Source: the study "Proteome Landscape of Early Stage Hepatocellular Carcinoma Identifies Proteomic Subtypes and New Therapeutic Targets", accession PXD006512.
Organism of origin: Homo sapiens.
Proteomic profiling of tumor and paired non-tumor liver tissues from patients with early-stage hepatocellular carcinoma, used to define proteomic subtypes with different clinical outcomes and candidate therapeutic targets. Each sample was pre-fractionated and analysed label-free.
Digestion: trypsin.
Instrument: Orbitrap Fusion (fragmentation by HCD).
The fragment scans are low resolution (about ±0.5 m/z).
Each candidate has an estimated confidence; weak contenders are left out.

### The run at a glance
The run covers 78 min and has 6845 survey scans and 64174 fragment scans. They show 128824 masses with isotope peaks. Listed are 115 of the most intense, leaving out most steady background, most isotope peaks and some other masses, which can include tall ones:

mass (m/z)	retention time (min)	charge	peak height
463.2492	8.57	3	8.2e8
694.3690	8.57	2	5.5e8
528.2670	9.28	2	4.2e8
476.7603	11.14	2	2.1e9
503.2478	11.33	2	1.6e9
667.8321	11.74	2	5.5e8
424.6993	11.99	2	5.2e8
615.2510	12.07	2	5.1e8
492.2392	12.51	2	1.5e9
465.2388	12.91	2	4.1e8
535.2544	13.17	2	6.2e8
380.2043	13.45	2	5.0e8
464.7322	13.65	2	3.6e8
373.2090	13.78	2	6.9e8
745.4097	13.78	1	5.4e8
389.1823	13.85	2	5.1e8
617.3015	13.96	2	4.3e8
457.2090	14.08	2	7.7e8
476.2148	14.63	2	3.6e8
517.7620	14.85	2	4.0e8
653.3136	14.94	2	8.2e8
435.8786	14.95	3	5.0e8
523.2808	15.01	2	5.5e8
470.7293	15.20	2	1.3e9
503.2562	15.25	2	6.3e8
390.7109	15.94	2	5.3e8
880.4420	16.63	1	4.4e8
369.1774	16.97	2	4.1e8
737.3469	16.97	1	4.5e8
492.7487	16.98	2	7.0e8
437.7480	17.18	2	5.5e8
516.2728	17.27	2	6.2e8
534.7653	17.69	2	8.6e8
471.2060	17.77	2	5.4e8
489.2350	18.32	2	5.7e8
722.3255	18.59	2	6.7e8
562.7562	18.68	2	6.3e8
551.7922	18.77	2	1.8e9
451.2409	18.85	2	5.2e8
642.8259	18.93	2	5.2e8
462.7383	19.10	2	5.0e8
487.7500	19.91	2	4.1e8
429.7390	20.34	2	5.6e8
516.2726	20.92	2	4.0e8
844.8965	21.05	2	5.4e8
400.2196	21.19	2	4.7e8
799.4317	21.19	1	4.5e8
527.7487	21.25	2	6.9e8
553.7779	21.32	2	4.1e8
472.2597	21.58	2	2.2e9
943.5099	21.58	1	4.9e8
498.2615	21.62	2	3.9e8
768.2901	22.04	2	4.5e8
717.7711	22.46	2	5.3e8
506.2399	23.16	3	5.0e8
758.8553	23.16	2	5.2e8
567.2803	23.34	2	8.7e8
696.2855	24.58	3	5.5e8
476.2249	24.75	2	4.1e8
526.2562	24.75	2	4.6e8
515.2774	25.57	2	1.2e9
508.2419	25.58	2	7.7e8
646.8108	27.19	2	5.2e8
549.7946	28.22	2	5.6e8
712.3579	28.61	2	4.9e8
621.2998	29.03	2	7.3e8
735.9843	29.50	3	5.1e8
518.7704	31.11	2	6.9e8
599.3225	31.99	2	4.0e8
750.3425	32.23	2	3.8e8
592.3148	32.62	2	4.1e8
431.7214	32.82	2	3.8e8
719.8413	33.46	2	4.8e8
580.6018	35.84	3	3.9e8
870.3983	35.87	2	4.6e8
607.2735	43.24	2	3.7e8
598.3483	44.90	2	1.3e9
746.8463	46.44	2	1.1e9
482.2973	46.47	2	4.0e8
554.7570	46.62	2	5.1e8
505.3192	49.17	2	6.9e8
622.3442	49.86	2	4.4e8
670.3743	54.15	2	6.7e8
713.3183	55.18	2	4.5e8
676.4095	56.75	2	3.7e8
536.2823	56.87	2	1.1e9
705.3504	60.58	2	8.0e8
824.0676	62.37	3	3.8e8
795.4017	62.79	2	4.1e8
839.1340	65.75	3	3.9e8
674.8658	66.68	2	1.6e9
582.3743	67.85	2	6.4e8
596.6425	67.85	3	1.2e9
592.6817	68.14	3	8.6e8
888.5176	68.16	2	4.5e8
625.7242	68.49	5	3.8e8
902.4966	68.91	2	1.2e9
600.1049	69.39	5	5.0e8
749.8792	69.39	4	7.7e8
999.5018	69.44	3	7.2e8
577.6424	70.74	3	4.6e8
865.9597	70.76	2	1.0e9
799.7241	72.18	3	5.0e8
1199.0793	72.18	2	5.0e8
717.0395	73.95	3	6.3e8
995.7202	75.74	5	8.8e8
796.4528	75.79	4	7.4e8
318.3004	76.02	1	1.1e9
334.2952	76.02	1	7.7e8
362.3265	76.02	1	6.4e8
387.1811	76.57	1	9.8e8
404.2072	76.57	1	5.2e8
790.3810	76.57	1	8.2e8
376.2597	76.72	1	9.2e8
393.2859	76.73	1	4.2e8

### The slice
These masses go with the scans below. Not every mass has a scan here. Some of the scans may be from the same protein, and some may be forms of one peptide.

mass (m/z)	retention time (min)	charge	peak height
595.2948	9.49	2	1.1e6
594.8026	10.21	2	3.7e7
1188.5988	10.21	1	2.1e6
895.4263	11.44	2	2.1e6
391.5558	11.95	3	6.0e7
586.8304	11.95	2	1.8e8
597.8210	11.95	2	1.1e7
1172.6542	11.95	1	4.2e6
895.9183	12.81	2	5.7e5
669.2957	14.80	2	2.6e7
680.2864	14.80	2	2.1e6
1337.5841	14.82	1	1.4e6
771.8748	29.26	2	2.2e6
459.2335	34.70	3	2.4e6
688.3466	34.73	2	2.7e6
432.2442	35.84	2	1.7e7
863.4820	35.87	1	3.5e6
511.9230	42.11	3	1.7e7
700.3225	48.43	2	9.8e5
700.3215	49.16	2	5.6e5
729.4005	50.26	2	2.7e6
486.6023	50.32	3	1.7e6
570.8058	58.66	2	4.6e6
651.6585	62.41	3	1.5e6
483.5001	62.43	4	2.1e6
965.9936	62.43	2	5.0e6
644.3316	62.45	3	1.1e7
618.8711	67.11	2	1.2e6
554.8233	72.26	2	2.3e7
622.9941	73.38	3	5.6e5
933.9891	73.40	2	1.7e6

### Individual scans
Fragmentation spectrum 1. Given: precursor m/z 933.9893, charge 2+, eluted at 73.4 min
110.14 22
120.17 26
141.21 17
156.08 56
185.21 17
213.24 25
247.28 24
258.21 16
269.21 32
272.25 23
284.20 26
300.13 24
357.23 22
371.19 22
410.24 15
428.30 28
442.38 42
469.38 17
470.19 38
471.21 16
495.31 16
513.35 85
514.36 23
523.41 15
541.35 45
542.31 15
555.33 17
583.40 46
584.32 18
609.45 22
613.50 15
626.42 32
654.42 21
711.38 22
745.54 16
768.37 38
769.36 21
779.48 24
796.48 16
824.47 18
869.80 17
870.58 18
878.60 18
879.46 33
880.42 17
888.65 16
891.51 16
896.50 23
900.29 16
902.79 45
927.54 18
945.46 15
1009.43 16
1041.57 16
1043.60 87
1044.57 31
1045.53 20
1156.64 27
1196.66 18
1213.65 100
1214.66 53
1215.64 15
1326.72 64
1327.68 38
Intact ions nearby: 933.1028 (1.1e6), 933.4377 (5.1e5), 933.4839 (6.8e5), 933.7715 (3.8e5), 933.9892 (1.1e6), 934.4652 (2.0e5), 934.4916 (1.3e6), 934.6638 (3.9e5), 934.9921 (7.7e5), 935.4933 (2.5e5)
Ranking:
#1 APDSGLLGLFQGQNSLLH 99%
From: Isochorismatase domain-containing protein 2 (ISOC2, Q96AB3)
Ions assigned: 1213.65 [y11], 1043.60 [y9], 513.35 [a6 or y9-H2O^2], 1326.72 [y12], 156.08 [y1], 1214.66 [y11 iso1], 583.40 [y5], 541.35 [b6], 768.37 [y7], 1327.68 [y12 iso1], 879.46 [y8-NH3], 626.42 [a7], 269.21 [y2], 1044.57 [y9 iso1], 428.30 [b5], 1156.64 [y10 or b12], 120.17 [immonium F], 284.20 [b3], 896.50 [y8], 711.38 [y6 or b8], 110.14 [immonium H], 371.19 [b4], 769.36 [y7 iso1], 654.42 [b7], 1196.66 [y11-NH3], 584.32 [y5 iso1], 824.47 [b9], 141.21 [a2], 469.38 [y4], 880.42 [y8-NH3 iso1], 796.48 [a9], 410.24 [b5-H2O], 542.31 [b6 iso1]

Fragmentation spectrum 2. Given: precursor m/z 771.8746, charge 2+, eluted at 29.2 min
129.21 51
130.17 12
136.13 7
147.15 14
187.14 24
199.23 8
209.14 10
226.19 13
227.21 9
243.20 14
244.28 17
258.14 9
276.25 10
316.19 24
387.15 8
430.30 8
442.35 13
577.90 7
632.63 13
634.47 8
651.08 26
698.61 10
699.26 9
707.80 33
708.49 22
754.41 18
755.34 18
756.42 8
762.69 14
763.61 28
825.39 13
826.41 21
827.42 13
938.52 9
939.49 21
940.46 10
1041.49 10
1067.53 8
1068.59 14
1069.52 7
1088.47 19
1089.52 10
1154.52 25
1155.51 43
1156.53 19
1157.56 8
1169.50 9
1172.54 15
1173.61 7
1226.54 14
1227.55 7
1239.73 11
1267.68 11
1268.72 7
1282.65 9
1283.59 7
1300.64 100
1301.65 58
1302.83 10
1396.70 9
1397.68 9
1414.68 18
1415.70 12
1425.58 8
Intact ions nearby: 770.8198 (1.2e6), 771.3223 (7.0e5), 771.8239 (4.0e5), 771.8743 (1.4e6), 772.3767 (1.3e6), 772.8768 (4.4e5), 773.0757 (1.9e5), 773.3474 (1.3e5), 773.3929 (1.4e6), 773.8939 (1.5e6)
Ranking:
#1 KNPDSQYGELIEK with a sodium ion in place of a proton (+21.982 Da) (unlocalised) 90%
From: UMP-CMP kinase (CMPK1, P30085)
Ions assigned: 1300.64 [y11], 1301.65 [y11 iso1], 129.21 [y1-H2O], 707.80 [y12^2], 651.08 [y11^2], 1154.52 [b10], 1088.47 [y9], 1414.68 [y12], 147.15 [y1], 243.20 [b2], 226.19 [b2-NH3], 1415.70 [y12 iso1], 1267.68 [b11], 276.25 [y2], 1041.49 [b9], 1089.52 [y9 iso1], 1282.65 [y11-H2O], 1397.68 [y12-NH3], 1396.70 [b12], 258.14 [y2-H2O], 634.47 [b11^2], 136.13 [immonium Y], 577.90 [b10^2], 1268.72 [b11 iso1]

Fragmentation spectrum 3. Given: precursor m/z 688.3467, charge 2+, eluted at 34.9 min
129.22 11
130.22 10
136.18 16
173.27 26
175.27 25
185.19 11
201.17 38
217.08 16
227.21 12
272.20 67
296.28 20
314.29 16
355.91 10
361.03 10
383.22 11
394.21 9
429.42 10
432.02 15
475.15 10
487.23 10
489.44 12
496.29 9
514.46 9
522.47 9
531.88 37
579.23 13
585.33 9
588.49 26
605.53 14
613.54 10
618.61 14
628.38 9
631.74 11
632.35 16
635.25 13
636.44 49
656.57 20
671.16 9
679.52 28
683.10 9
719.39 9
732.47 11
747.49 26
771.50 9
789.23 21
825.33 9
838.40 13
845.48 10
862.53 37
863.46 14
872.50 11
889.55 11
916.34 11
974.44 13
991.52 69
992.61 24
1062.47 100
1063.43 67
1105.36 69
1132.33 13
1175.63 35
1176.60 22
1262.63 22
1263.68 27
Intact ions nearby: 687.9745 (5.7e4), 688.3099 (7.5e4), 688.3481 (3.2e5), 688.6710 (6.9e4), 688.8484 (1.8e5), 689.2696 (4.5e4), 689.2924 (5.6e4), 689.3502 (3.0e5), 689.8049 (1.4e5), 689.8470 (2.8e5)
Ranking:
#1 ISIAEDEEWKR 85%
#2 ISLAEDEEWKR 15%
From: Cytochrome P450 3A4 (CYP3A4, P08684) (or a close relative)
Ions assigned, assuming the first: 1062.47 [y8], 991.52 [y7], 1063.43 [y8 iso1], 201.17 [b2], 531.88 [y8^2], 862.53 [y6], 1175.63 [y9], 679.52 [precursor-H2O^2], 173.27 [a2], 588.49 [y9^2], 747.49 [y5], 175.27 [y1], 992.61 [y7 iso1], 1176.60 [y9 iso1], 1262.63 [y10], 296.28 [b3-H2O], 314.29 [b3], 432.02 [y6^2], 863.46 [y6 iso1], 974.44 [y7-NH3], 489.44 [y3], 845.48 [y6-NH3], 514.46 [b5], 496.29 [b5-H2O or y7^2]

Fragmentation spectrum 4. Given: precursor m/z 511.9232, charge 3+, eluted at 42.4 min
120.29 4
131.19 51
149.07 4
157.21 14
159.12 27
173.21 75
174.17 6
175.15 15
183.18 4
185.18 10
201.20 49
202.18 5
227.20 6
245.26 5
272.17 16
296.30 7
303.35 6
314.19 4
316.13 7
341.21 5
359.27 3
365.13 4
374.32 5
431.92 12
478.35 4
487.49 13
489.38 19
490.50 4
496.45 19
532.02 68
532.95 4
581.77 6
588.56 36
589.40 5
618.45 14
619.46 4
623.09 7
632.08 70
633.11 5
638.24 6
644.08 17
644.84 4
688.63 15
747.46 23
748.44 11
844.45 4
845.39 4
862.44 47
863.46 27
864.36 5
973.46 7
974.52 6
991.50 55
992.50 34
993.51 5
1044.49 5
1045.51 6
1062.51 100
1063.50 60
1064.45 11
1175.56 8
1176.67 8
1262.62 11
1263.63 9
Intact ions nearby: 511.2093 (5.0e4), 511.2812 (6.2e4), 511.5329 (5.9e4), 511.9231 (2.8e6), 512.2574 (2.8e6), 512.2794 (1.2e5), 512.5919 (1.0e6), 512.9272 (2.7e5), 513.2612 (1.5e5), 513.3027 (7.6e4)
Ranking:
#1 SAISIAEDEEWKR 50%
#2 SAISLAEDEEWKR 50%
From: Cytochrome P450 3A4 (CYP3A4, P08684) (or a close relative)
Ions assigned, assuming the first: 1062.51 [y8], 632.08 [y10^2], 532.02 [y8^2], 1063.50 [y8 iso1], 991.50 [y7], 131.19 [a2], 862.44 [y6], 588.56 [y9^2], 992.50 [y7 iso1], 863.46 [y6 iso1], 747.46 [y5], 496.45 [y7^2], 489.38 [y3], 272.17 [b3], 688.63 [y11^2], 175.15 [y1], 157.21 [y1-H2O], 618.45 [y4], 487.49 [y7-H2O^2], 431.92 [y6^2], 748.44 [y5 iso1], 1262.62 [y10], 1263.63 [y10 iso1], 1175.56 [y9], 1176.67 [y9 iso1], 973.46 [y7-H2O], 303.35 [y2], 1045.51 [b10], 974.52 [y7-H2O iso1], 374.32 [y5^2], 341.21 [b4-H2O], 1044.49 [y8-H2O], 245.26 [y3^2], 619.46 [y4 iso1], 845.39 [y6-NH3], 490.50 [y3 iso1], 844.45 [y6-H2O], 359.27 [b4]

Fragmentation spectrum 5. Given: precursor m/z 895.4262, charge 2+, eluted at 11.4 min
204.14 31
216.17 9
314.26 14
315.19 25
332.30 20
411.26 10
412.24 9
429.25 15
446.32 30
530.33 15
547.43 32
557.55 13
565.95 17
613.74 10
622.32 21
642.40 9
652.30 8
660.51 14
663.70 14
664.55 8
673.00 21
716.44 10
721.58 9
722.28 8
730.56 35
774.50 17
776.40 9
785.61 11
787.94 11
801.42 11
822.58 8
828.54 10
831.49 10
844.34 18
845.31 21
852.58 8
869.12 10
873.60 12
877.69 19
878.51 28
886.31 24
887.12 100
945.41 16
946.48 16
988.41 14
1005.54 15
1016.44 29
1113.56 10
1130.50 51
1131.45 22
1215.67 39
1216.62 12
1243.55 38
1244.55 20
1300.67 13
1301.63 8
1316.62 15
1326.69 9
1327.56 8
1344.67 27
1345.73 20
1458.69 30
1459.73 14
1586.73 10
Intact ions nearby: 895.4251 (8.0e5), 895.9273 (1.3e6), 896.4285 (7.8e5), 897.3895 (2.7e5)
Ranking:
#1 TNDDRNQTANLTNQGK 99%
From: Solute carrier organic anion transporter family member 1B3 (SLCO1B3, Q9NPD5)
Ions assigned: 1130.50 [b10], 1243.55 [b11], 730.56 [y13^2], 547.43 [y5], 204.14 [y2], 1458.69 [b13], 446.32 [y4 or b4], 1016.44 [b9], 1344.67 [y12 or b12], 315.19 [y3-NH3], 886.31 [precursor-H2O^2], 1131.45 [b10 iso1], 622.32 [b11^2], 673.00 [y12^2 or b12^2], 332.30 [y3], 1244.55 [b11 iso1], 844.34 [b7], 565.95 [b10^2], 774.50 [y7], 945.41 [b8], 946.48 [y9], 429.25 [y4-NH3 or b4-NH3], 1316.62 [a12], 530.33 [y5-NH3], 1459.73 [y13], 660.51 [y6], 314.26 [y3-H2O or b3-NH3], 787.94 [y14^2], 1586.73 [b14], 716.44 [b6], 1113.56 [b10-NH3], 642.40 [y6-H2O], 1326.69 [y12-H2O or b12-H2O], 216.17 [b2], 822.58 [b15^2]

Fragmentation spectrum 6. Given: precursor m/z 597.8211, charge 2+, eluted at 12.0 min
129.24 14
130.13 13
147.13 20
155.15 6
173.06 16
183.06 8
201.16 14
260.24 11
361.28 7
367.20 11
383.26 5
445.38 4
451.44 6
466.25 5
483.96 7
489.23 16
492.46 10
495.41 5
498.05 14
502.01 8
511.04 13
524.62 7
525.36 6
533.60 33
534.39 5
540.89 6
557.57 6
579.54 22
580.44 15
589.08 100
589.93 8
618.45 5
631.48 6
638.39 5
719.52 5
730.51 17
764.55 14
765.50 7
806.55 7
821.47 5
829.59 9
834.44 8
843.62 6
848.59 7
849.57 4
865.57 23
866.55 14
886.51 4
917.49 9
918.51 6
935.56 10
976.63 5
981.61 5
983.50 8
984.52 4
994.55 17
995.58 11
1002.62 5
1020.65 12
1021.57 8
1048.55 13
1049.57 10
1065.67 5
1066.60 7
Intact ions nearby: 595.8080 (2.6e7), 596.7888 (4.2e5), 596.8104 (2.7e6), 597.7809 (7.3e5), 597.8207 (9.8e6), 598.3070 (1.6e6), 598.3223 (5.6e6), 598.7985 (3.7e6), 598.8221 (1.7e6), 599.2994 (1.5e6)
Ranking:
#1 EAETGKPVTLK, carrying a sodium ion in place of a proton (+21.982 Da) at an undetermined site 90%
From: Cytochrome P450 3A4 (CYP3A4, P08684) (or a close relative)
Ions assigned: 589.08 [precursor-H2O^2], 533.60 [y10^2], 147.13 [y1], 994.55 [y9], 173.06 [a2], 498.05 [y9^2], 201.16 [b2], 1048.55 [b10], 995.58 [y9 iso1], 260.24 [y2], 935.56 [b9], 1049.57 [b10 iso1], 917.49 [b9-H2O], 183.06 [b2-H2O], 834.44 [b8], 361.28 [y3], 843.62 [y8], 638.39 [b6], 1065.67 [y10], 976.63 [y9-H2O]

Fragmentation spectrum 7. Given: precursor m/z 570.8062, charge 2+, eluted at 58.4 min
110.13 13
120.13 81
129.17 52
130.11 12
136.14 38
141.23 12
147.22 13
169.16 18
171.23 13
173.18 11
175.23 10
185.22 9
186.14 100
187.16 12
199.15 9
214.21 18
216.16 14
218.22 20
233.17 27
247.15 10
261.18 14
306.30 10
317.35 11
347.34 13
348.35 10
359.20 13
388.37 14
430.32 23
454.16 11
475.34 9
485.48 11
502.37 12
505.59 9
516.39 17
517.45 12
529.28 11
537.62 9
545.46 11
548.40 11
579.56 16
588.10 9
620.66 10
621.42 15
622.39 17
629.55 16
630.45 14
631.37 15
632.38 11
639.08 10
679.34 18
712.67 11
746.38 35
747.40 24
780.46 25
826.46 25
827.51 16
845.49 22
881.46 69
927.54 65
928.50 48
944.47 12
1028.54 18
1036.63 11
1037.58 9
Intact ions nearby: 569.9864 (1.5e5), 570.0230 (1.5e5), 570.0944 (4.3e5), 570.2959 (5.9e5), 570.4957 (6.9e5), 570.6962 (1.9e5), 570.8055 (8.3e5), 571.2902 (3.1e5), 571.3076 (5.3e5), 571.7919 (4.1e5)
Ranking:
#1 NVTGFFQSLK 99%
From: Solute carrier organic anion transporter family member 1B3 (SLCO1B3, Q9NPD5) (or a close relative)
Ions assigned: 186.14 [a2], 120.13 [immonium F], 881.46 [b8], 927.54 [y8], 129.17 [y1-H2O], 928.50 [y8 iso1], 826.46 [y7], 214.21 [b2], 622.39 [y5], 827.51 [y7 iso1], 347.34 [y3], 147.22 [y1], 475.34 [y4]

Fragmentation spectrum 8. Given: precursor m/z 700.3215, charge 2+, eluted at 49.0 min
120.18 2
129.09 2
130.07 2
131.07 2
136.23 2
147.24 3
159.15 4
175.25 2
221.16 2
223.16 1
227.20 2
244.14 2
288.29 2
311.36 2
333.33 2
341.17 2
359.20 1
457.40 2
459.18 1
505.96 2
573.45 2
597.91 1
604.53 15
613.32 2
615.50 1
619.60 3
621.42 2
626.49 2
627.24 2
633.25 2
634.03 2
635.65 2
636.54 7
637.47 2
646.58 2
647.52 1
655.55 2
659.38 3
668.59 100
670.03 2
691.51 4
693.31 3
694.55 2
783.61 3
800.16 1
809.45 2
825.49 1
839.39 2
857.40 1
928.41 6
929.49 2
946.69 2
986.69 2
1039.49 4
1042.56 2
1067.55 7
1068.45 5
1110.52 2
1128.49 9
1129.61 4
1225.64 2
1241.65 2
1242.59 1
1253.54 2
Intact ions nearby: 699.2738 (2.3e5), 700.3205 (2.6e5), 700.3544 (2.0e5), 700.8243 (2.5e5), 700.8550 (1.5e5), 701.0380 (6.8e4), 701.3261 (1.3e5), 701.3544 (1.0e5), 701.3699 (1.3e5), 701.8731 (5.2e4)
Ranking:
#1 SAISIAEDEEWK plus a sodium ion in place of a proton (+21.982 Da), site not determined 75%
#2 SAISLAEDEEWK plus a sodium ion in place of a proton (+21.982 Da), site not determined 15%
From: Cytochrome P450 3A4 (CYP3A4, P08684) (or a close relative)
Ions assigned, assuming the first: 1128.49 [y9], 1067.55 [b10], 928.41 [y7], 1068.45 [b10 iso1], 691.51 [precursor-H2O^2], 1129.61 [y9 iso1], 1039.49 [a10], 147.24 [y1], 333.33 [y2], 129.09 [y1-H2O], 929.49 [y7 iso1], 131.07 [a2], 1253.54 [b11], 809.45 [b8], 1110.52 [y9-H2O], 341.17 [b4-H2O], 1241.65 [y10], 1242.59 [y10 iso1]

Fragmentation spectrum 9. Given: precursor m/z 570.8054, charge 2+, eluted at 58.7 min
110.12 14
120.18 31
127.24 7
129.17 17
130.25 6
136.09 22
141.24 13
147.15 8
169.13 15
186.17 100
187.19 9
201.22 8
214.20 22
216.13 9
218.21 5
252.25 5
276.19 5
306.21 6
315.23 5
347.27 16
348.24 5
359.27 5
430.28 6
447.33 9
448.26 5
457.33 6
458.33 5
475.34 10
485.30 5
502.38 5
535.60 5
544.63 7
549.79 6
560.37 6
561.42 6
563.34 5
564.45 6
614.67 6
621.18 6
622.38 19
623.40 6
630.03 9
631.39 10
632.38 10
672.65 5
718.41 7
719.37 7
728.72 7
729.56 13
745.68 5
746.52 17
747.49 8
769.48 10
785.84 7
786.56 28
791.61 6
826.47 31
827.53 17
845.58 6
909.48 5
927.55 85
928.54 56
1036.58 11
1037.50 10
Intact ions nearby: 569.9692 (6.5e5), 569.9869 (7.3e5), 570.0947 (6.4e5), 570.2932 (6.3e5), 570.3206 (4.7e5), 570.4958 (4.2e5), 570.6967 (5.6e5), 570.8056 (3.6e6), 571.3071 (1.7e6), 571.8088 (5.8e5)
Same precursor as scan 7 and at about the same time. The peaks in common include scan 7's b2, y1, y3, y4, y5, y7 and y8.
Ranking:
#1 NVTGFFQSLK 99%
From: Solute carrier organic anion transporter family member 1B3 (SLCO1B3, Q9NPD5) (or a close relative)
Ions assigned: 186.17 [a2], 927.55 [y8], 928.54 [y8 iso1], 120.18 [immonium F], 826.47 [y7], 214.20 [b2], 622.38 [y5], 827.53 [y7 iso1], 129.17 [y1-H2O], 347.27 [y3], 475.34 [y4], 769.48 [y6], 147.15 [y1], 623.40 [y5 iso1], 457.33 [y4-H2O], 502.38 [b5-NH3], 909.48 [y8-H2O], 315.23 [b3]

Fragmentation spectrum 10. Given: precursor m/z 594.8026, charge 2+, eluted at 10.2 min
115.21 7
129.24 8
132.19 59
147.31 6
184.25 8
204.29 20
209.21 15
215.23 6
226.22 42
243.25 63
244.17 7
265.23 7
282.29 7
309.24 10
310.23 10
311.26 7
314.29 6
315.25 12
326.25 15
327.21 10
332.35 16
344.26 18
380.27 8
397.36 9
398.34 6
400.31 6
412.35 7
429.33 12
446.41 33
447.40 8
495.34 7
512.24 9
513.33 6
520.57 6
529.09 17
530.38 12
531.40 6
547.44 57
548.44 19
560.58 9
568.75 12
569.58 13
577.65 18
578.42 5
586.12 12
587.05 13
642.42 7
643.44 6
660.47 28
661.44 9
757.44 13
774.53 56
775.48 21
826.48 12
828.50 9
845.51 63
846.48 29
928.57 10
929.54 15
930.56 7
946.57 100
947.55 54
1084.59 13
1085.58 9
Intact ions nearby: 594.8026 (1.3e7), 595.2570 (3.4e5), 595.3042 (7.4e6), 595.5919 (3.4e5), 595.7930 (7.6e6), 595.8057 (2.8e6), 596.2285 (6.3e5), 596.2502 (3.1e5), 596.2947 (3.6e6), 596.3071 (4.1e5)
Against scan 5, this peptide measures about 601.25 Da lighter. The peaks in common include that scan's y2, y3, y5, y6, y7 and y9. Moved by the same mass: that scan's b7 to 243.25 (b2 here), b8 to 344.26 (b3 here).
Ranking:
#1 NQTANLTNQGK 99%
From: Solute carrier organic anion transporter family member 1B3 (SLCO1B3, Q9NPD5)
Ions assigned: 946.57 [y9], 243.25 [b2], 845.51 [y8], 547.44 [y5], 774.53 [y7], 947.55 [y9 iso1], 226.22 [b2-NH3], 446.41 [y4], 846.48 [y8 iso1], 660.47 [y6], 775.48 [y7 iso1], 204.29 [y2], 548.44 [y5 iso1], 344.26 [b3], 332.35 [y3], 929.54 [y9-NH3], 326.25 [b3-H2O], 530.38 [y5-NH3], 315.25 [y3-NH3], 429.33 [y4-NH3], 586.12 [precursor-H2O^2], 928.57 [y9-H2O], 512.24 [b5-NH3], 828.50 [y8-NH3], 661.44 [y6 iso1], 397.36 [b4-H2O], 447.40 [y4 iso1], 129.24 [y1-H2O], 930.56 [y9-NH3 iso1], 314.29 [y3-H2O], 215.23 [a2], 147.31 [y1]

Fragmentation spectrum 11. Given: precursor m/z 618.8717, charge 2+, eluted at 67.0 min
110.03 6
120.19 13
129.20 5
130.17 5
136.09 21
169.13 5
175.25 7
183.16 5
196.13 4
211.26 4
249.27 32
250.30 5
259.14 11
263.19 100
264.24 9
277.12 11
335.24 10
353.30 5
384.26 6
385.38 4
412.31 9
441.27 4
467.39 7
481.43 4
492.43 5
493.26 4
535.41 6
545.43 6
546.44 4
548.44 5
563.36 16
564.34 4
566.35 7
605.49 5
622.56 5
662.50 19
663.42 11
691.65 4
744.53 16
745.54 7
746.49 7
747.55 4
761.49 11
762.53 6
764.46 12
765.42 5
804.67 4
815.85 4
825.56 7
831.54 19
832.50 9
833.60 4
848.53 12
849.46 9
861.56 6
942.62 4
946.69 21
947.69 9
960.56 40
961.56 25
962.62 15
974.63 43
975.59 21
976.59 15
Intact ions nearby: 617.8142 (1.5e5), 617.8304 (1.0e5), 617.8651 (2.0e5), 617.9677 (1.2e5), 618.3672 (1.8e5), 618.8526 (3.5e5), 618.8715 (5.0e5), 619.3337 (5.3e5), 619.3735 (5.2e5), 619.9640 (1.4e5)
Ranking:
#1 KLGIPGPTPLPF 99%
From: Cytochrome P450 3A4 (CYP3A4, P08684) (or a close relative)
Ions assigned: 263.19 [y2], 974.63 [b10], 975.59 [b10 iso1], 120.19 [immonium F], 764.46 [b8], 412.31 [b4], 825.56 [y8], 746.49 [b8-H2O], 566.35 [b6], 861.56 [b9], 384.26 [a4], 492.43 [b5-NH3], 765.42 [b8 iso1], 548.44 [b6-H2O], 481.43 [a5]

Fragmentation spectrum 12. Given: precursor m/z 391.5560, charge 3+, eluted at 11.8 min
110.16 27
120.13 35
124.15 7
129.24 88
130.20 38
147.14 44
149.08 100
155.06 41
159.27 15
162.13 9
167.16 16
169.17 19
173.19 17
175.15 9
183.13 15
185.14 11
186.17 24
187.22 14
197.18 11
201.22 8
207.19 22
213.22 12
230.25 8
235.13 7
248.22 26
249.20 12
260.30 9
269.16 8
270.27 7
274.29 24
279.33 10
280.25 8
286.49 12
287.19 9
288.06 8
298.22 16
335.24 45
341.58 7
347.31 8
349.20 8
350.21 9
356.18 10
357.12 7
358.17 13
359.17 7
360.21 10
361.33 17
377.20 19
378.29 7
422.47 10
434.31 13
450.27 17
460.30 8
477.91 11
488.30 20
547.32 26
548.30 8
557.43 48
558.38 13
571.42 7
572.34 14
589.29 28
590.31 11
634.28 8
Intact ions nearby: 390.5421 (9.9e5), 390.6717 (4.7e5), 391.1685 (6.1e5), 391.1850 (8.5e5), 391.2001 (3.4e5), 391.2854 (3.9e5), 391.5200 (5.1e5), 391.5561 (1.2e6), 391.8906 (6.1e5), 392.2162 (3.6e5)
Relative to scan 6, the neutral mass is about 21.98 Da lighter. The peaks in common include scan 6's b2, y1, y2 and y3.
Ranking:
#1 EAETGKPVTLK 99%
From: Cytochrome P450 3A4 (CYP3A4, P08684) (or a close relative)
Ions assigned: 129.24 [y1-H2O], 557.43 [y5], 147.14 [y1], 488.30 [b5], 361.33 [y3], 173.19 [a2], 183.13 [b2-H2O], 558.38 [y5 iso1], 422.47 [y8^2], 279.33 [y5^2], 260.30 [y2], 201.22 [b2], 460.30 [y4]

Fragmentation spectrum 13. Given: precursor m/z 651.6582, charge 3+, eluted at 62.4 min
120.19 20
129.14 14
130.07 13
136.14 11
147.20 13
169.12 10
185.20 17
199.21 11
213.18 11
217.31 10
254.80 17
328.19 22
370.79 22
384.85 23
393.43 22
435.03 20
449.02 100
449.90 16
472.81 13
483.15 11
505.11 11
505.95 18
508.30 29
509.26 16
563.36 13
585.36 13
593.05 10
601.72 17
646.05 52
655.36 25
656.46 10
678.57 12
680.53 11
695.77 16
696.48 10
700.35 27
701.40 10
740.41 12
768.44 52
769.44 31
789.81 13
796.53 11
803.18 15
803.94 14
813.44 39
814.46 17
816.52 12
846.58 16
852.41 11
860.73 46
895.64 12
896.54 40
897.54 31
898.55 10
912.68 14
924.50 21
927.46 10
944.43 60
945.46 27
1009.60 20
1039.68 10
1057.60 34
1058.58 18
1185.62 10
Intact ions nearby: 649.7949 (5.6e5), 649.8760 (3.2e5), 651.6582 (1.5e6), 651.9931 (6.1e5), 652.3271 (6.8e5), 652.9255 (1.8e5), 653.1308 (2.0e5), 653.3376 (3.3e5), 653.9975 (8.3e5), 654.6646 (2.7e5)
Ranking:
#1 HRVDFLQLMIDSQNSK, carrying a sodium ion in place of a proton (+21.982 Da) at an undetermined site 90%
From: Cytochrome P450 3A4 (CYP3A4, P08684) (or a close relative)
Ions assigned: 449.02 [b7^2], 944.43 [y8], 768.44 [b6], 646.05 [precursor-H2O^3], 860.73 [b14^2], 896.54 [b7], 813.44 [y7], 1057.60 [y9], 769.44 [b6 iso1], 508.30 [b4], 700.35 [y6], 945.46 [y8 iso1], 655.36 [b5], 384.85 [b6^2], 328.19 [b5^2], 393.43 [b3], 1009.60 [b8], 120.19 [immonium F], 1058.58 [y9 iso1], 254.80 [b4^2], 814.46 [y7 iso1], 695.77 [b11^2], 129.14 [y1-H2O], 472.81 [y8^2], 563.36 [y5], 147.20 [y1], 656.46 [b5 iso1], 701.40 [y6 iso1], 1185.62 [y10], 927.46 [y8-NH3]

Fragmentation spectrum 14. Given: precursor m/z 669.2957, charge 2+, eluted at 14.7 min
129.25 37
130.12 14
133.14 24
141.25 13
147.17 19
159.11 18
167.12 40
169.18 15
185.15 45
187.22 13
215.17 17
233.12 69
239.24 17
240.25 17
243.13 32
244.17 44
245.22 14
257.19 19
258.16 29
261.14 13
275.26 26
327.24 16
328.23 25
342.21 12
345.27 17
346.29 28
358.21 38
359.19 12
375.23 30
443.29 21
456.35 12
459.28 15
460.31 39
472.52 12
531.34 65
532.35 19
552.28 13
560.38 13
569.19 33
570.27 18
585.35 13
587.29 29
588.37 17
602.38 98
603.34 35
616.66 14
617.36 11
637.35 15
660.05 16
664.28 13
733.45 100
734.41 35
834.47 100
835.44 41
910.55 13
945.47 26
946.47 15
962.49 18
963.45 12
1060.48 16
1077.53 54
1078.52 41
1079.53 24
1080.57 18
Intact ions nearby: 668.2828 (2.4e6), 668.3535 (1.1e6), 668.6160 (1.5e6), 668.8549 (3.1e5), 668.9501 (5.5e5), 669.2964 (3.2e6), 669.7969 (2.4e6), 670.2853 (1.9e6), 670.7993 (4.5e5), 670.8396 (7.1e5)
Ranking:
#1 EMDQTMAANAQK 99%
From: UMP-CMP kinase (CMPK1, P30085)
Ions assigned: 834.47 [y8], 733.45 [y7], 602.38 [y6], 233.12 [a2], 531.34 [y5], 1077.53 [y10], 1078.52 [y10 iso1], 835.44 [y8 iso1], 460.31 [y4], 358.21 [b3-H2O], 734.41 [y7 iso1], 603.34 [y6 iso1], 243.13 [b2-H2O], 587.29 [b5-H2O], 258.16 [y2-NH3], 346.29 [y3], 945.47 [y9-NH3], 275.26 [y2], 328.23 [y3-H2O], 443.29 [y4-NH3], 147.17 [y1], 257.19 [y2-H2O], 532.35 [y5 iso1], 962.49 [y9], 1060.48 [y10-NH3], 946.47 [y9-NH3 iso1], 261.14 [b2], 585.35 [y6-NH3], 963.45 [y9 iso1], 359.19 [b3-H2O iso1]

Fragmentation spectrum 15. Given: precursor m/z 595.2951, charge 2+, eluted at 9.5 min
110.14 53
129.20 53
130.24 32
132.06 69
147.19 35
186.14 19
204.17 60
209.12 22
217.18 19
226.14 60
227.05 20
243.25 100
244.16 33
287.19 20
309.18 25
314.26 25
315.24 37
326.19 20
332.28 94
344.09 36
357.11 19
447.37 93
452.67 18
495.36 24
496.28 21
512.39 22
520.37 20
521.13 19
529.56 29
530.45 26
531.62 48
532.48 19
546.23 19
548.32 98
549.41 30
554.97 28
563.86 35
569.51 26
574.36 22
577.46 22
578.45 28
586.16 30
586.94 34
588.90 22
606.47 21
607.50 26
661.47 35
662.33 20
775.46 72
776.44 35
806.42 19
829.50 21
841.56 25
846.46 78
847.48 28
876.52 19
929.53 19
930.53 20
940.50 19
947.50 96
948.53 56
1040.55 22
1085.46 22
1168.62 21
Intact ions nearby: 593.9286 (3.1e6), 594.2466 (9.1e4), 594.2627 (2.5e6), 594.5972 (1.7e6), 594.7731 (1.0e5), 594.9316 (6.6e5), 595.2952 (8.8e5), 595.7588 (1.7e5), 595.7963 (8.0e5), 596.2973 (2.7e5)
Against scan 10, the neutral mass is about 0.99 Da heavier. Recurring here: that scan's b2, b3, y1, y2 and y3.
Ranking:
#1 NQTANLTN[Deamidated]QGK 99%
From: Solute carrier organic anion transporter family member 1B3 (SLCO1B3, Q9NPD5)
Ions assigned: 243.25 [b2], 548.32 [y5], 947.50 [y9], 332.28 [y3], 447.37 [y4], 846.46 [y8], 775.46 [y7], 204.17 [y2], 226.14 [b2-NH3], 948.53 [y9 iso1], 129.20 [y1-H2O], 315.24 [y3-NH3], 344.09 [b3], 776.44 [y7 iso1], 661.47 [y6], 147.19 [y1], 586.16 [precursor-H2O^2], 549.41 [y5 iso1], 847.48 [y8 iso1], 314.26 [y3-H2O], 829.50 [y8-NH3], 930.53 [y9-NH3], 326.19 [b3-H2O], 662.33 [y6 iso1], 186.14 [y2-H2O], 929.53 [y9-H2O]

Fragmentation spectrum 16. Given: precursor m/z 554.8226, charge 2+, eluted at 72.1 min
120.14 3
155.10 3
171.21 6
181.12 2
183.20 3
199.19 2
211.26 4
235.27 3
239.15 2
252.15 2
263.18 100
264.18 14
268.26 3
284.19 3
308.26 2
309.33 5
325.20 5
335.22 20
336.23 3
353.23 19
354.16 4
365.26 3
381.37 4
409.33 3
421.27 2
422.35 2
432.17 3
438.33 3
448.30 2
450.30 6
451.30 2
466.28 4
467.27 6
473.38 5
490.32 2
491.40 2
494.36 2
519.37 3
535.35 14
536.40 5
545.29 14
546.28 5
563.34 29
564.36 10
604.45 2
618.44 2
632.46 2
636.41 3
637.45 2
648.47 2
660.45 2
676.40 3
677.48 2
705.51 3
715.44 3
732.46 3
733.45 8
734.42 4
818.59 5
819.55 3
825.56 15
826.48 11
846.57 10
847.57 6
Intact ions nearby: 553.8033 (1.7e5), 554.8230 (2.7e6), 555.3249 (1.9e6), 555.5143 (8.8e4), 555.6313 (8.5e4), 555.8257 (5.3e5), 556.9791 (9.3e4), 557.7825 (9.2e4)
Compared with scan 11, the neutral mass is about 128.10 Da lighter. Shared peaks include that scan's y2 and y8. Shifted by that mass: scan 11's b4 to 284.19 (b3 here), b6 to 438.33 (b5 here), b8 to 636.41 (b7 here), b9 to 733.45 (b8 here), b10 to 846.57 (b9 here).
Ranking:
#1 LGIPGPTPLPF 99%
From: Cytochrome P450 3A4 (CYP3A4, P08684) (or a close relative)
Ions assigned: 263.18 [y2], 353.23 [a4], 825.56 [y8], 535.35 [b6], 846.57 [b9], 733.45 [b8], 847.57 [b9 iso1], 171.21 [b2], 473.38 [y4], 818.59 [a9], 536.40 [b6 iso1], 381.37 [b4], 734.42 [b8 iso1], 120.14 [immonium F], 636.41 [b7], 284.19 [b3], 715.44 [b8-H2O], 438.33 [b5], 705.51 [a8], 618.44 [b7-H2O], 637.45 [b7 iso1]

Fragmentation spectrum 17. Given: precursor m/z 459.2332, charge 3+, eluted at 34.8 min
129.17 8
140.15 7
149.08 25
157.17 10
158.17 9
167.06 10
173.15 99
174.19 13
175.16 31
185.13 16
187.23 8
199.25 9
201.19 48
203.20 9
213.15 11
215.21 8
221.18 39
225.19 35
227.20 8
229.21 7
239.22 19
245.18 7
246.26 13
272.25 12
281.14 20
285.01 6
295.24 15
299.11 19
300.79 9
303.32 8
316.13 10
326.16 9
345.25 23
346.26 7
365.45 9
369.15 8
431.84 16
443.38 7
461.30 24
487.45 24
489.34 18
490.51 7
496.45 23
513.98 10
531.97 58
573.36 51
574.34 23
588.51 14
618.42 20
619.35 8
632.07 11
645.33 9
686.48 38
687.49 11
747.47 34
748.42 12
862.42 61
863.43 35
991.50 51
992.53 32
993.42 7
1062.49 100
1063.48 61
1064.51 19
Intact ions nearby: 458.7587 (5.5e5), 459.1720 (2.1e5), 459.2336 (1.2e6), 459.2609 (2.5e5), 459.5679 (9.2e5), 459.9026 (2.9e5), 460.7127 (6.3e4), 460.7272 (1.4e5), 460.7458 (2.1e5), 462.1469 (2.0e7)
The same neutral mass as scan 3, in a different charge state and at about the same time. The peaks in common include scan 3's y3, y5, y6, y6^2, y7, y8, y8^2 and y9^2.
Ranking:
#1 ISIAEDEEWKR 85%
#2 ISLAEDEEWKR 15%
From: Cytochrome P450 3A4 (CYP3A4, P08684) (or a close relative)
Ions assigned, assuming the first: 1062.49 [y8], 173.15 [a2], 1063.48 [y8 iso1], 862.42 [y6], 531.97 [y8^2], 991.50 [y7], 201.19 [b2], 863.43 [y6 iso1], 747.47 [y5], 992.53 [y7 iso1], 175.16 [y1], 487.45 [y7-H2O^2], 496.45 [y7^2], 618.42 [y4], 489.34 [y3], 431.84 [y6^2], 588.51 [y9^2], 748.42 [y5 iso1], 632.07 [y10^2], 157.17 [y1-H2O], 303.32 [y2], 619.35 [y4 iso1], 245.18 [y3^2], 490.51 [y3 iso1]

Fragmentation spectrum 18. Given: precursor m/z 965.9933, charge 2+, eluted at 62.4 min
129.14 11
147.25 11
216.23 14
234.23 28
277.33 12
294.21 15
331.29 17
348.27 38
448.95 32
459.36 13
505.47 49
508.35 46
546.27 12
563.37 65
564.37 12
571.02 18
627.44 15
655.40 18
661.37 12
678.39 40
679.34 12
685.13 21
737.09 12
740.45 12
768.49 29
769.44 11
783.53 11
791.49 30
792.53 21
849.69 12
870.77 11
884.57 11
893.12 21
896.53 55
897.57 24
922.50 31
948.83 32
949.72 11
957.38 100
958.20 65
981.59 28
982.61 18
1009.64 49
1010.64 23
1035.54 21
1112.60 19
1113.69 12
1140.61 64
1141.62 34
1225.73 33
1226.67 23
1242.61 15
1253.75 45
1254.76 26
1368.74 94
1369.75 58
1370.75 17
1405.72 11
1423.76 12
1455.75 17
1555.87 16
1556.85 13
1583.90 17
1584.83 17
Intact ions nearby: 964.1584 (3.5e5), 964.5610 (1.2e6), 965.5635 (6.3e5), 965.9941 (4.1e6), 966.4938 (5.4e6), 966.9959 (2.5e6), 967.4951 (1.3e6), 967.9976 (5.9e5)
Against scan 13, this peptide measures about 21.98 Da lighter. Recurring here: that scan's b4, b5, b6, b7, b8, y1 and y5. Shifted by that mass, divided by the ion's charge: that scan's b11^2 to 685.13, b14^2 to 849.69, y6 to 678.39, y7 to 791.49, y8 to 922.50.
Ranking:
#1 HRVDFLQLMIDSQNSK 99%
From: Cytochrome P450 3A4 (CYP3A4, P08684) (or a close relative)
Ions assigned: 957.38 [precursor-H2O^2], 1368.74 [b11], 563.37 [y5], 1140.61 [b9], 1369.75 [b11 iso1], 896.53 [b7], 1009.64 [b8], 505.47 [b8^2], 508.35 [b4], 1253.75 [b10], 678.39 [y6], 348.27 [y3], 1141.62 [b9 iso1], 922.50 [y8], 791.49 [y7], 768.49 [b6], 234.23 [y2], 1254.76 [b10 iso1], 1010.64 [b8 iso1], 685.13 [b11^2], 1035.54 [y9], 893.12 [b15^2], 655.40 [b5], 571.02 [b9^2], 1455.75 [b12], 1584.83 [b13 iso1], 331.29 [y3-NH3], 1583.90 [b13], 1555.87 [a13], 627.44 [a5], 294.21 [b2], 216.23 [y2-H2O], 459.36 [y4-NH3], 564.37 [y5 iso1], 849.69 [b14^2], 679.34 [y6 iso1], 277.33 [b2-NH3], 661.37 [y6-NH3], 740.45 [a6], 546.27 [y5-NH3], 1423.76 [y12], 129.14 [y1-H2O], 769.44 [b6 iso1], 1405.72 [y12-H2O], 147.25 [y1]

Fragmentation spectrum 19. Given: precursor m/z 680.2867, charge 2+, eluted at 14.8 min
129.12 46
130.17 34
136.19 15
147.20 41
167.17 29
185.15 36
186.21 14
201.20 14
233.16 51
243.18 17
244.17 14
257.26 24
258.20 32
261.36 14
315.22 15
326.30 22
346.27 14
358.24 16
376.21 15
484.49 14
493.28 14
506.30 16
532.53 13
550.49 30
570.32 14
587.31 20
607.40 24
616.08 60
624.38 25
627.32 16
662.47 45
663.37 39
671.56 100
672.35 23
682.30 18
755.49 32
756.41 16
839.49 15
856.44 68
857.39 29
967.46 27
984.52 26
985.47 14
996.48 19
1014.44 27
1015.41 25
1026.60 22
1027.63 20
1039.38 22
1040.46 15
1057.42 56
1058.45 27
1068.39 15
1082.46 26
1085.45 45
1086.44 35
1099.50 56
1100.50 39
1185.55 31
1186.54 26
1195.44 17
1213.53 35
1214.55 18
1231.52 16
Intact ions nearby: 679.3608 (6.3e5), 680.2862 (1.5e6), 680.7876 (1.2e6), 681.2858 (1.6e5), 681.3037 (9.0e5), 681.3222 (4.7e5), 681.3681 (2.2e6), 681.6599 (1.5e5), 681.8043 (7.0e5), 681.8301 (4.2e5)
Ranking: no confident match

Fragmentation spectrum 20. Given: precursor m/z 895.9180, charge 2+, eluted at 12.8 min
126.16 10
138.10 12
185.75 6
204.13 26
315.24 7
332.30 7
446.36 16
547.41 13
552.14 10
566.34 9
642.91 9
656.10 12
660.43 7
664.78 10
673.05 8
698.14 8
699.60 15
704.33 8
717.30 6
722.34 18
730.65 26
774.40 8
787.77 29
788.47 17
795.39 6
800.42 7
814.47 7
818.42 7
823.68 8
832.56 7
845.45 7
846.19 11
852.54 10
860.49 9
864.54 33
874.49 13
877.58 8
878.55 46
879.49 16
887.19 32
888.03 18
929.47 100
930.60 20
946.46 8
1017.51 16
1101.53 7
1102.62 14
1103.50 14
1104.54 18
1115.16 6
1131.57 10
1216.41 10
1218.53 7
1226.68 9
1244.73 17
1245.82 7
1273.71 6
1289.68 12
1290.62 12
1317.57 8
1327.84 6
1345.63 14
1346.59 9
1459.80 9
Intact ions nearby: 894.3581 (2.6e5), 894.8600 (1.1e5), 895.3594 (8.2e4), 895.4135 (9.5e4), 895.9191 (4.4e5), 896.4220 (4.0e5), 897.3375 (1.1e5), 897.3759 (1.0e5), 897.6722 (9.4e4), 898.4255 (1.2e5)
Relative to scan 5, the neutral mass is about 0.98 Da heavier. Recurring here: scan 5's b10^2, y2, y5, y6, y7 and y13.
Ranking:
#1 TN[Deamidated]DDRNQTANLTNQGK 80%
#2 TNDDRN[Deamidated]QTANLTNQGK 15%
From: Solute carrier organic anion transporter family member 1B3 (SLCO1B3, Q9NPD5)
Ions assigned, assuming the first: 929.47 [b8-NH3], 887.19 [precursor-H2O^2], 204.13 [y2], 730.65 [y13^2 or b13^2], 930.60 [b8-NH3 iso1], 1244.73 [b11], 1017.51 [b9], 446.36 [y4], 1345.63 [b12], 547.41 [y5], 1131.57 [b10], 566.34 [b10^2], 1226.68 [b11-H2O], 1346.59 [b12 iso1], 1459.80 [y13], 946.46 [b8], 673.05 [y12^2], 774.40 [y7], 1245.82 [b11 iso1], 660.43 [y6], 717.30 [b6]

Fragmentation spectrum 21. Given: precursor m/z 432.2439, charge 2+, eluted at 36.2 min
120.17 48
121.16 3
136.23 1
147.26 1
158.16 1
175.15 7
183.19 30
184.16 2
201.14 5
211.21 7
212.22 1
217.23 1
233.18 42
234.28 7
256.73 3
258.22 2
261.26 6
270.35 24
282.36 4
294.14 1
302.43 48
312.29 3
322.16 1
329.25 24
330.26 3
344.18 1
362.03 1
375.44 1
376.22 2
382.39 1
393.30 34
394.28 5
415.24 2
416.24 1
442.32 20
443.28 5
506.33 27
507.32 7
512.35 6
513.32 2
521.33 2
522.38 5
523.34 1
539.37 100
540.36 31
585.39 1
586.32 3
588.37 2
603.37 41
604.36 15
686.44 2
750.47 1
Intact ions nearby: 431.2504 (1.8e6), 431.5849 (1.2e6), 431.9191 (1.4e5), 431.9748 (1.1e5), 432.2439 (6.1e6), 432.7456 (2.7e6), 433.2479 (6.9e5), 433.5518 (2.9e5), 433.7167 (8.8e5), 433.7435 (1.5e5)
Ranking:
#1 LFPIAM[Oxidation]R 99%
From: Cytochrome P450 3A4 (CYP3A4, P08684)
Ions assigned: 302.43 [y5^2], 120.17 [immonium F], 233.18 [a2], 603.37 [y5], 393.30 [y3], 506.33 [y4], 604.36 [y5 iso1], 507.32 [y4 iso1], 175.15 [y1], 261.26 [b2], 394.28 [y3 iso1], 586.32 [y5-NH3], 376.22 [y3-NH3], 322.16 [y2]

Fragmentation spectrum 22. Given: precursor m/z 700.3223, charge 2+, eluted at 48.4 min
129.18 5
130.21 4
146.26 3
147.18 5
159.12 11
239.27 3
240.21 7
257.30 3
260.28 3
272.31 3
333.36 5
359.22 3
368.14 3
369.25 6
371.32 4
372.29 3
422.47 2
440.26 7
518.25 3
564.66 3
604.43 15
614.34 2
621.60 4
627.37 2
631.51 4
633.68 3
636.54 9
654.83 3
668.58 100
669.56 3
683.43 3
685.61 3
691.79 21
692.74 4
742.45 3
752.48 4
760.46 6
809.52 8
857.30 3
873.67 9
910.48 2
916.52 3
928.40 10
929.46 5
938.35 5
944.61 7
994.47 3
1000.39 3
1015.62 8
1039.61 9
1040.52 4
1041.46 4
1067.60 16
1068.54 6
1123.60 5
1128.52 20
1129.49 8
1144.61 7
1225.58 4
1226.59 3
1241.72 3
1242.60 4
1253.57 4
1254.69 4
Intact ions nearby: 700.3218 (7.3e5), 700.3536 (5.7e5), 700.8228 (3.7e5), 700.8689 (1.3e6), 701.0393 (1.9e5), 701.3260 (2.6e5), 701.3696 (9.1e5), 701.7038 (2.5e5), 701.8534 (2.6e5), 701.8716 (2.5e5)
Ranking:
#1 SAISIAEDEEWK plus a sodium ion in place of a proton (+21.982 Da), site not determined 75%
#2 SAISLAEDEEWK + a sodium ion in place of a proton (+21.982 Da) (site open) 15%
From: Cytochrome P450 3A4 (CYP3A4, P08684) (or a close relative)
Ions assigned, assuming the first: 1128.52 [y9], 1067.60 [b10], 928.40 [y7], 1039.61 [a10], 809.52 [b8], 1129.49 [y9 iso1], 1068.54 [b10 iso1], 147.18 [y1], 929.46 [y7 iso1], 129.18 [y1-H2O], 333.36 [y2], 938.35 [b9], 1225.58 [a11], 1253.57 [b11], 272.31 [b3], 1241.72 [y10], 359.22 [b4], 857.30 [y6]

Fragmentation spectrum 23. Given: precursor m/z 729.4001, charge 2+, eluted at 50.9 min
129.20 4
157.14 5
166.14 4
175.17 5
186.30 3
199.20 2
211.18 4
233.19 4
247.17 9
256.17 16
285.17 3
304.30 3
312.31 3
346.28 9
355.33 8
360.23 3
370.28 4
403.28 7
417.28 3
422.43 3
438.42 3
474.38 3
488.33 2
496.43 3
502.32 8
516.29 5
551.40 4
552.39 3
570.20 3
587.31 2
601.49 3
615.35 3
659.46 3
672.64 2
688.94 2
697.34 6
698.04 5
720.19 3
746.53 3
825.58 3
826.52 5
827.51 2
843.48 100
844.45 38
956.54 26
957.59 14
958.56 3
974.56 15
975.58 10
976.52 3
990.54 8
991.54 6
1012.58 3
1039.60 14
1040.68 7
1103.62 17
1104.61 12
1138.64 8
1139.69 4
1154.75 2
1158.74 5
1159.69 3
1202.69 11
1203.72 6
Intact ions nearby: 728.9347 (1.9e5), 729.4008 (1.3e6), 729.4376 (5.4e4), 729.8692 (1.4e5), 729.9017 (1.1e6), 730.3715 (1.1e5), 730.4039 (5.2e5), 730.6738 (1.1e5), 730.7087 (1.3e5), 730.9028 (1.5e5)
Ranking:
#1 GVVVM[Oxidation]IPSYALHR 99%
From: Cytochrome P450 3A4 (CYP3A4, P08684)
Ions assigned: 843.48 [y7], 844.45 [y7 iso1], 956.54 [y8], 1103.62 [y9], 256.17 [b3], 957.59 [y8 iso1], 1104.61 [y9 iso1], 1202.69 [y10], 355.33 [b4], 502.32 [b5], 1203.72 [y10 iso1], 175.17 [y1], 826.52 [y7-NH3], 129.20 [a2], 474.38 [a5], 615.35 [b6], 659.46 [y5], 496.43 [y4], 825.58 [y7-H2O], 312.31 [y2], 746.53 [y6], 827.51 [y7-NH3 iso1]

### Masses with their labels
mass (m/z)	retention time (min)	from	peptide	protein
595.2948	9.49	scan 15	NQTANLTN[Deamidated]QGK	SLCO1B3
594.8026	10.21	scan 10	NQTANLTNQGK	SLCO1B3
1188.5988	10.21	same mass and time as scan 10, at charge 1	NQTANLTNQGK	SLCO1B3
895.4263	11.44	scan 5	TNDDRNQTANLTNQGK	SLCO1B3
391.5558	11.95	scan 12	EAETGKPVTLK	CYP3A4 (or a close relative)
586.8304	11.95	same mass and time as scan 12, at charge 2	EAETGKPVTLK	CYP3A4 (or a close relative)
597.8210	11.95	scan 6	EAETGKPVTLK plus a sodium ion in place of a proton (+21.982 Da), site not determined	CYP3A4 (or a close relative)
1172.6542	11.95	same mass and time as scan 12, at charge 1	EAETGKPVTLK	CYP3A4 (or a close relative)
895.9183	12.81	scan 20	TN[Deamidated]DDRNQTANLTNQGK (site uncertain)	SLCO1B3
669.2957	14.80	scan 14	EMDQTMAANAQK	CMPK1
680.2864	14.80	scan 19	not assigned	-
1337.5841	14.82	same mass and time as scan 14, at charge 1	EMDQTMAANAQK	CMPK1
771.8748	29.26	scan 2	KNPDSQYGELIEK with a sodium ion in place of a proton (+21.982 Da); the site is not settled	CMPK1
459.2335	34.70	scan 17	ISIAEDEEWKR	CYP3A4 (or a close relative)
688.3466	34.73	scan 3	ISIAEDEEWKR	CYP3A4 (or a close relative)
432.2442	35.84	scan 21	LFPIAM[Oxidation]R	CYP3A4
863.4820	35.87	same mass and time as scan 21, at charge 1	LFPIAM[Oxidation]R	CYP3A4
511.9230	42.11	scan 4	SAISIAEDEEWKR (I or L uncertain)	CYP3A4 (or a close relative)
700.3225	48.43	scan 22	SAISIAEDEEWK with a sodium ion in place of a proton (+21.982 Da); the site is not settled (I or L uncertain)	CYP3A4 (or a close relative)
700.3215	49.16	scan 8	SAISIAEDEEWK plus a sodium ion in place of a proton (+21.982 Da), site not determined (I or L uncertain)	CYP3A4 (or a close relative)
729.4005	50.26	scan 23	GVVVM[Oxidation]IPSYALHR	CYP3A4
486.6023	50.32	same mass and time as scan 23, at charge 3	GVVVM[Oxidation]IPSYALHR	CYP3A4
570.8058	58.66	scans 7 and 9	NVTGFFQSLK	SLCO1B3 (or a close relative)
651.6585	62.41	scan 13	HRVDFLQLMIDSQNSK and a sodium ion in place of a proton (+21.982 Da), position not fixed by the fragments	CYP3A4 (or a close relative)
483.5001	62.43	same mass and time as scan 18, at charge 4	HRVDFLQLMIDSQNSK	CYP3A4 (or a close relative)
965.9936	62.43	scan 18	HRVDFLQLMIDSQNSK	CYP3A4 (or a close relative)
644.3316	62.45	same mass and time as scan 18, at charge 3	HRVDFLQLMIDSQNSK	CYP3A4 (or a close relative)
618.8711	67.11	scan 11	KLGIPGPTPLPF	CYP3A4 (or a close relative)
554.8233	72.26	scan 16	LGIPGPTPLPF	CYP3A4 (or a close relative)
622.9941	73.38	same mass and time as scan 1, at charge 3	APDSGLLGLFQGQNSLLH	ISOC2
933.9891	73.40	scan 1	APDSGLLGLFQGQNSLLH	ISOC2

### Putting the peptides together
- Scans 2 and 14: 2 peptides of UMP-CMP kinase (CMPK1, P30085). These scans cover residues 43-55 and 75-86 of its 196 residues.
- Scans 3, 4, 6, 8, 11, 12, 13, 16, 17, 18, 21, 22 and 23: 9 peptides of Cytochrome P450 3A4 (CYP3A4, P08684). These scans cover residues 35-46, 116-128, 163-173, 267-282, 366-372 and 391-403 of its 503 residues. 7 of the peptides could also come from a close relative.
- Scans 5, 7, 9, 10, 15 and 20: 3 peptides of Solute carrier organic anion transporter family member 1B3 (SLCO1B3, Q9NPD5). These scans cover residues 301-316 and 321-330 of its 702 residues. 1 of the peptides could also come from a close relative.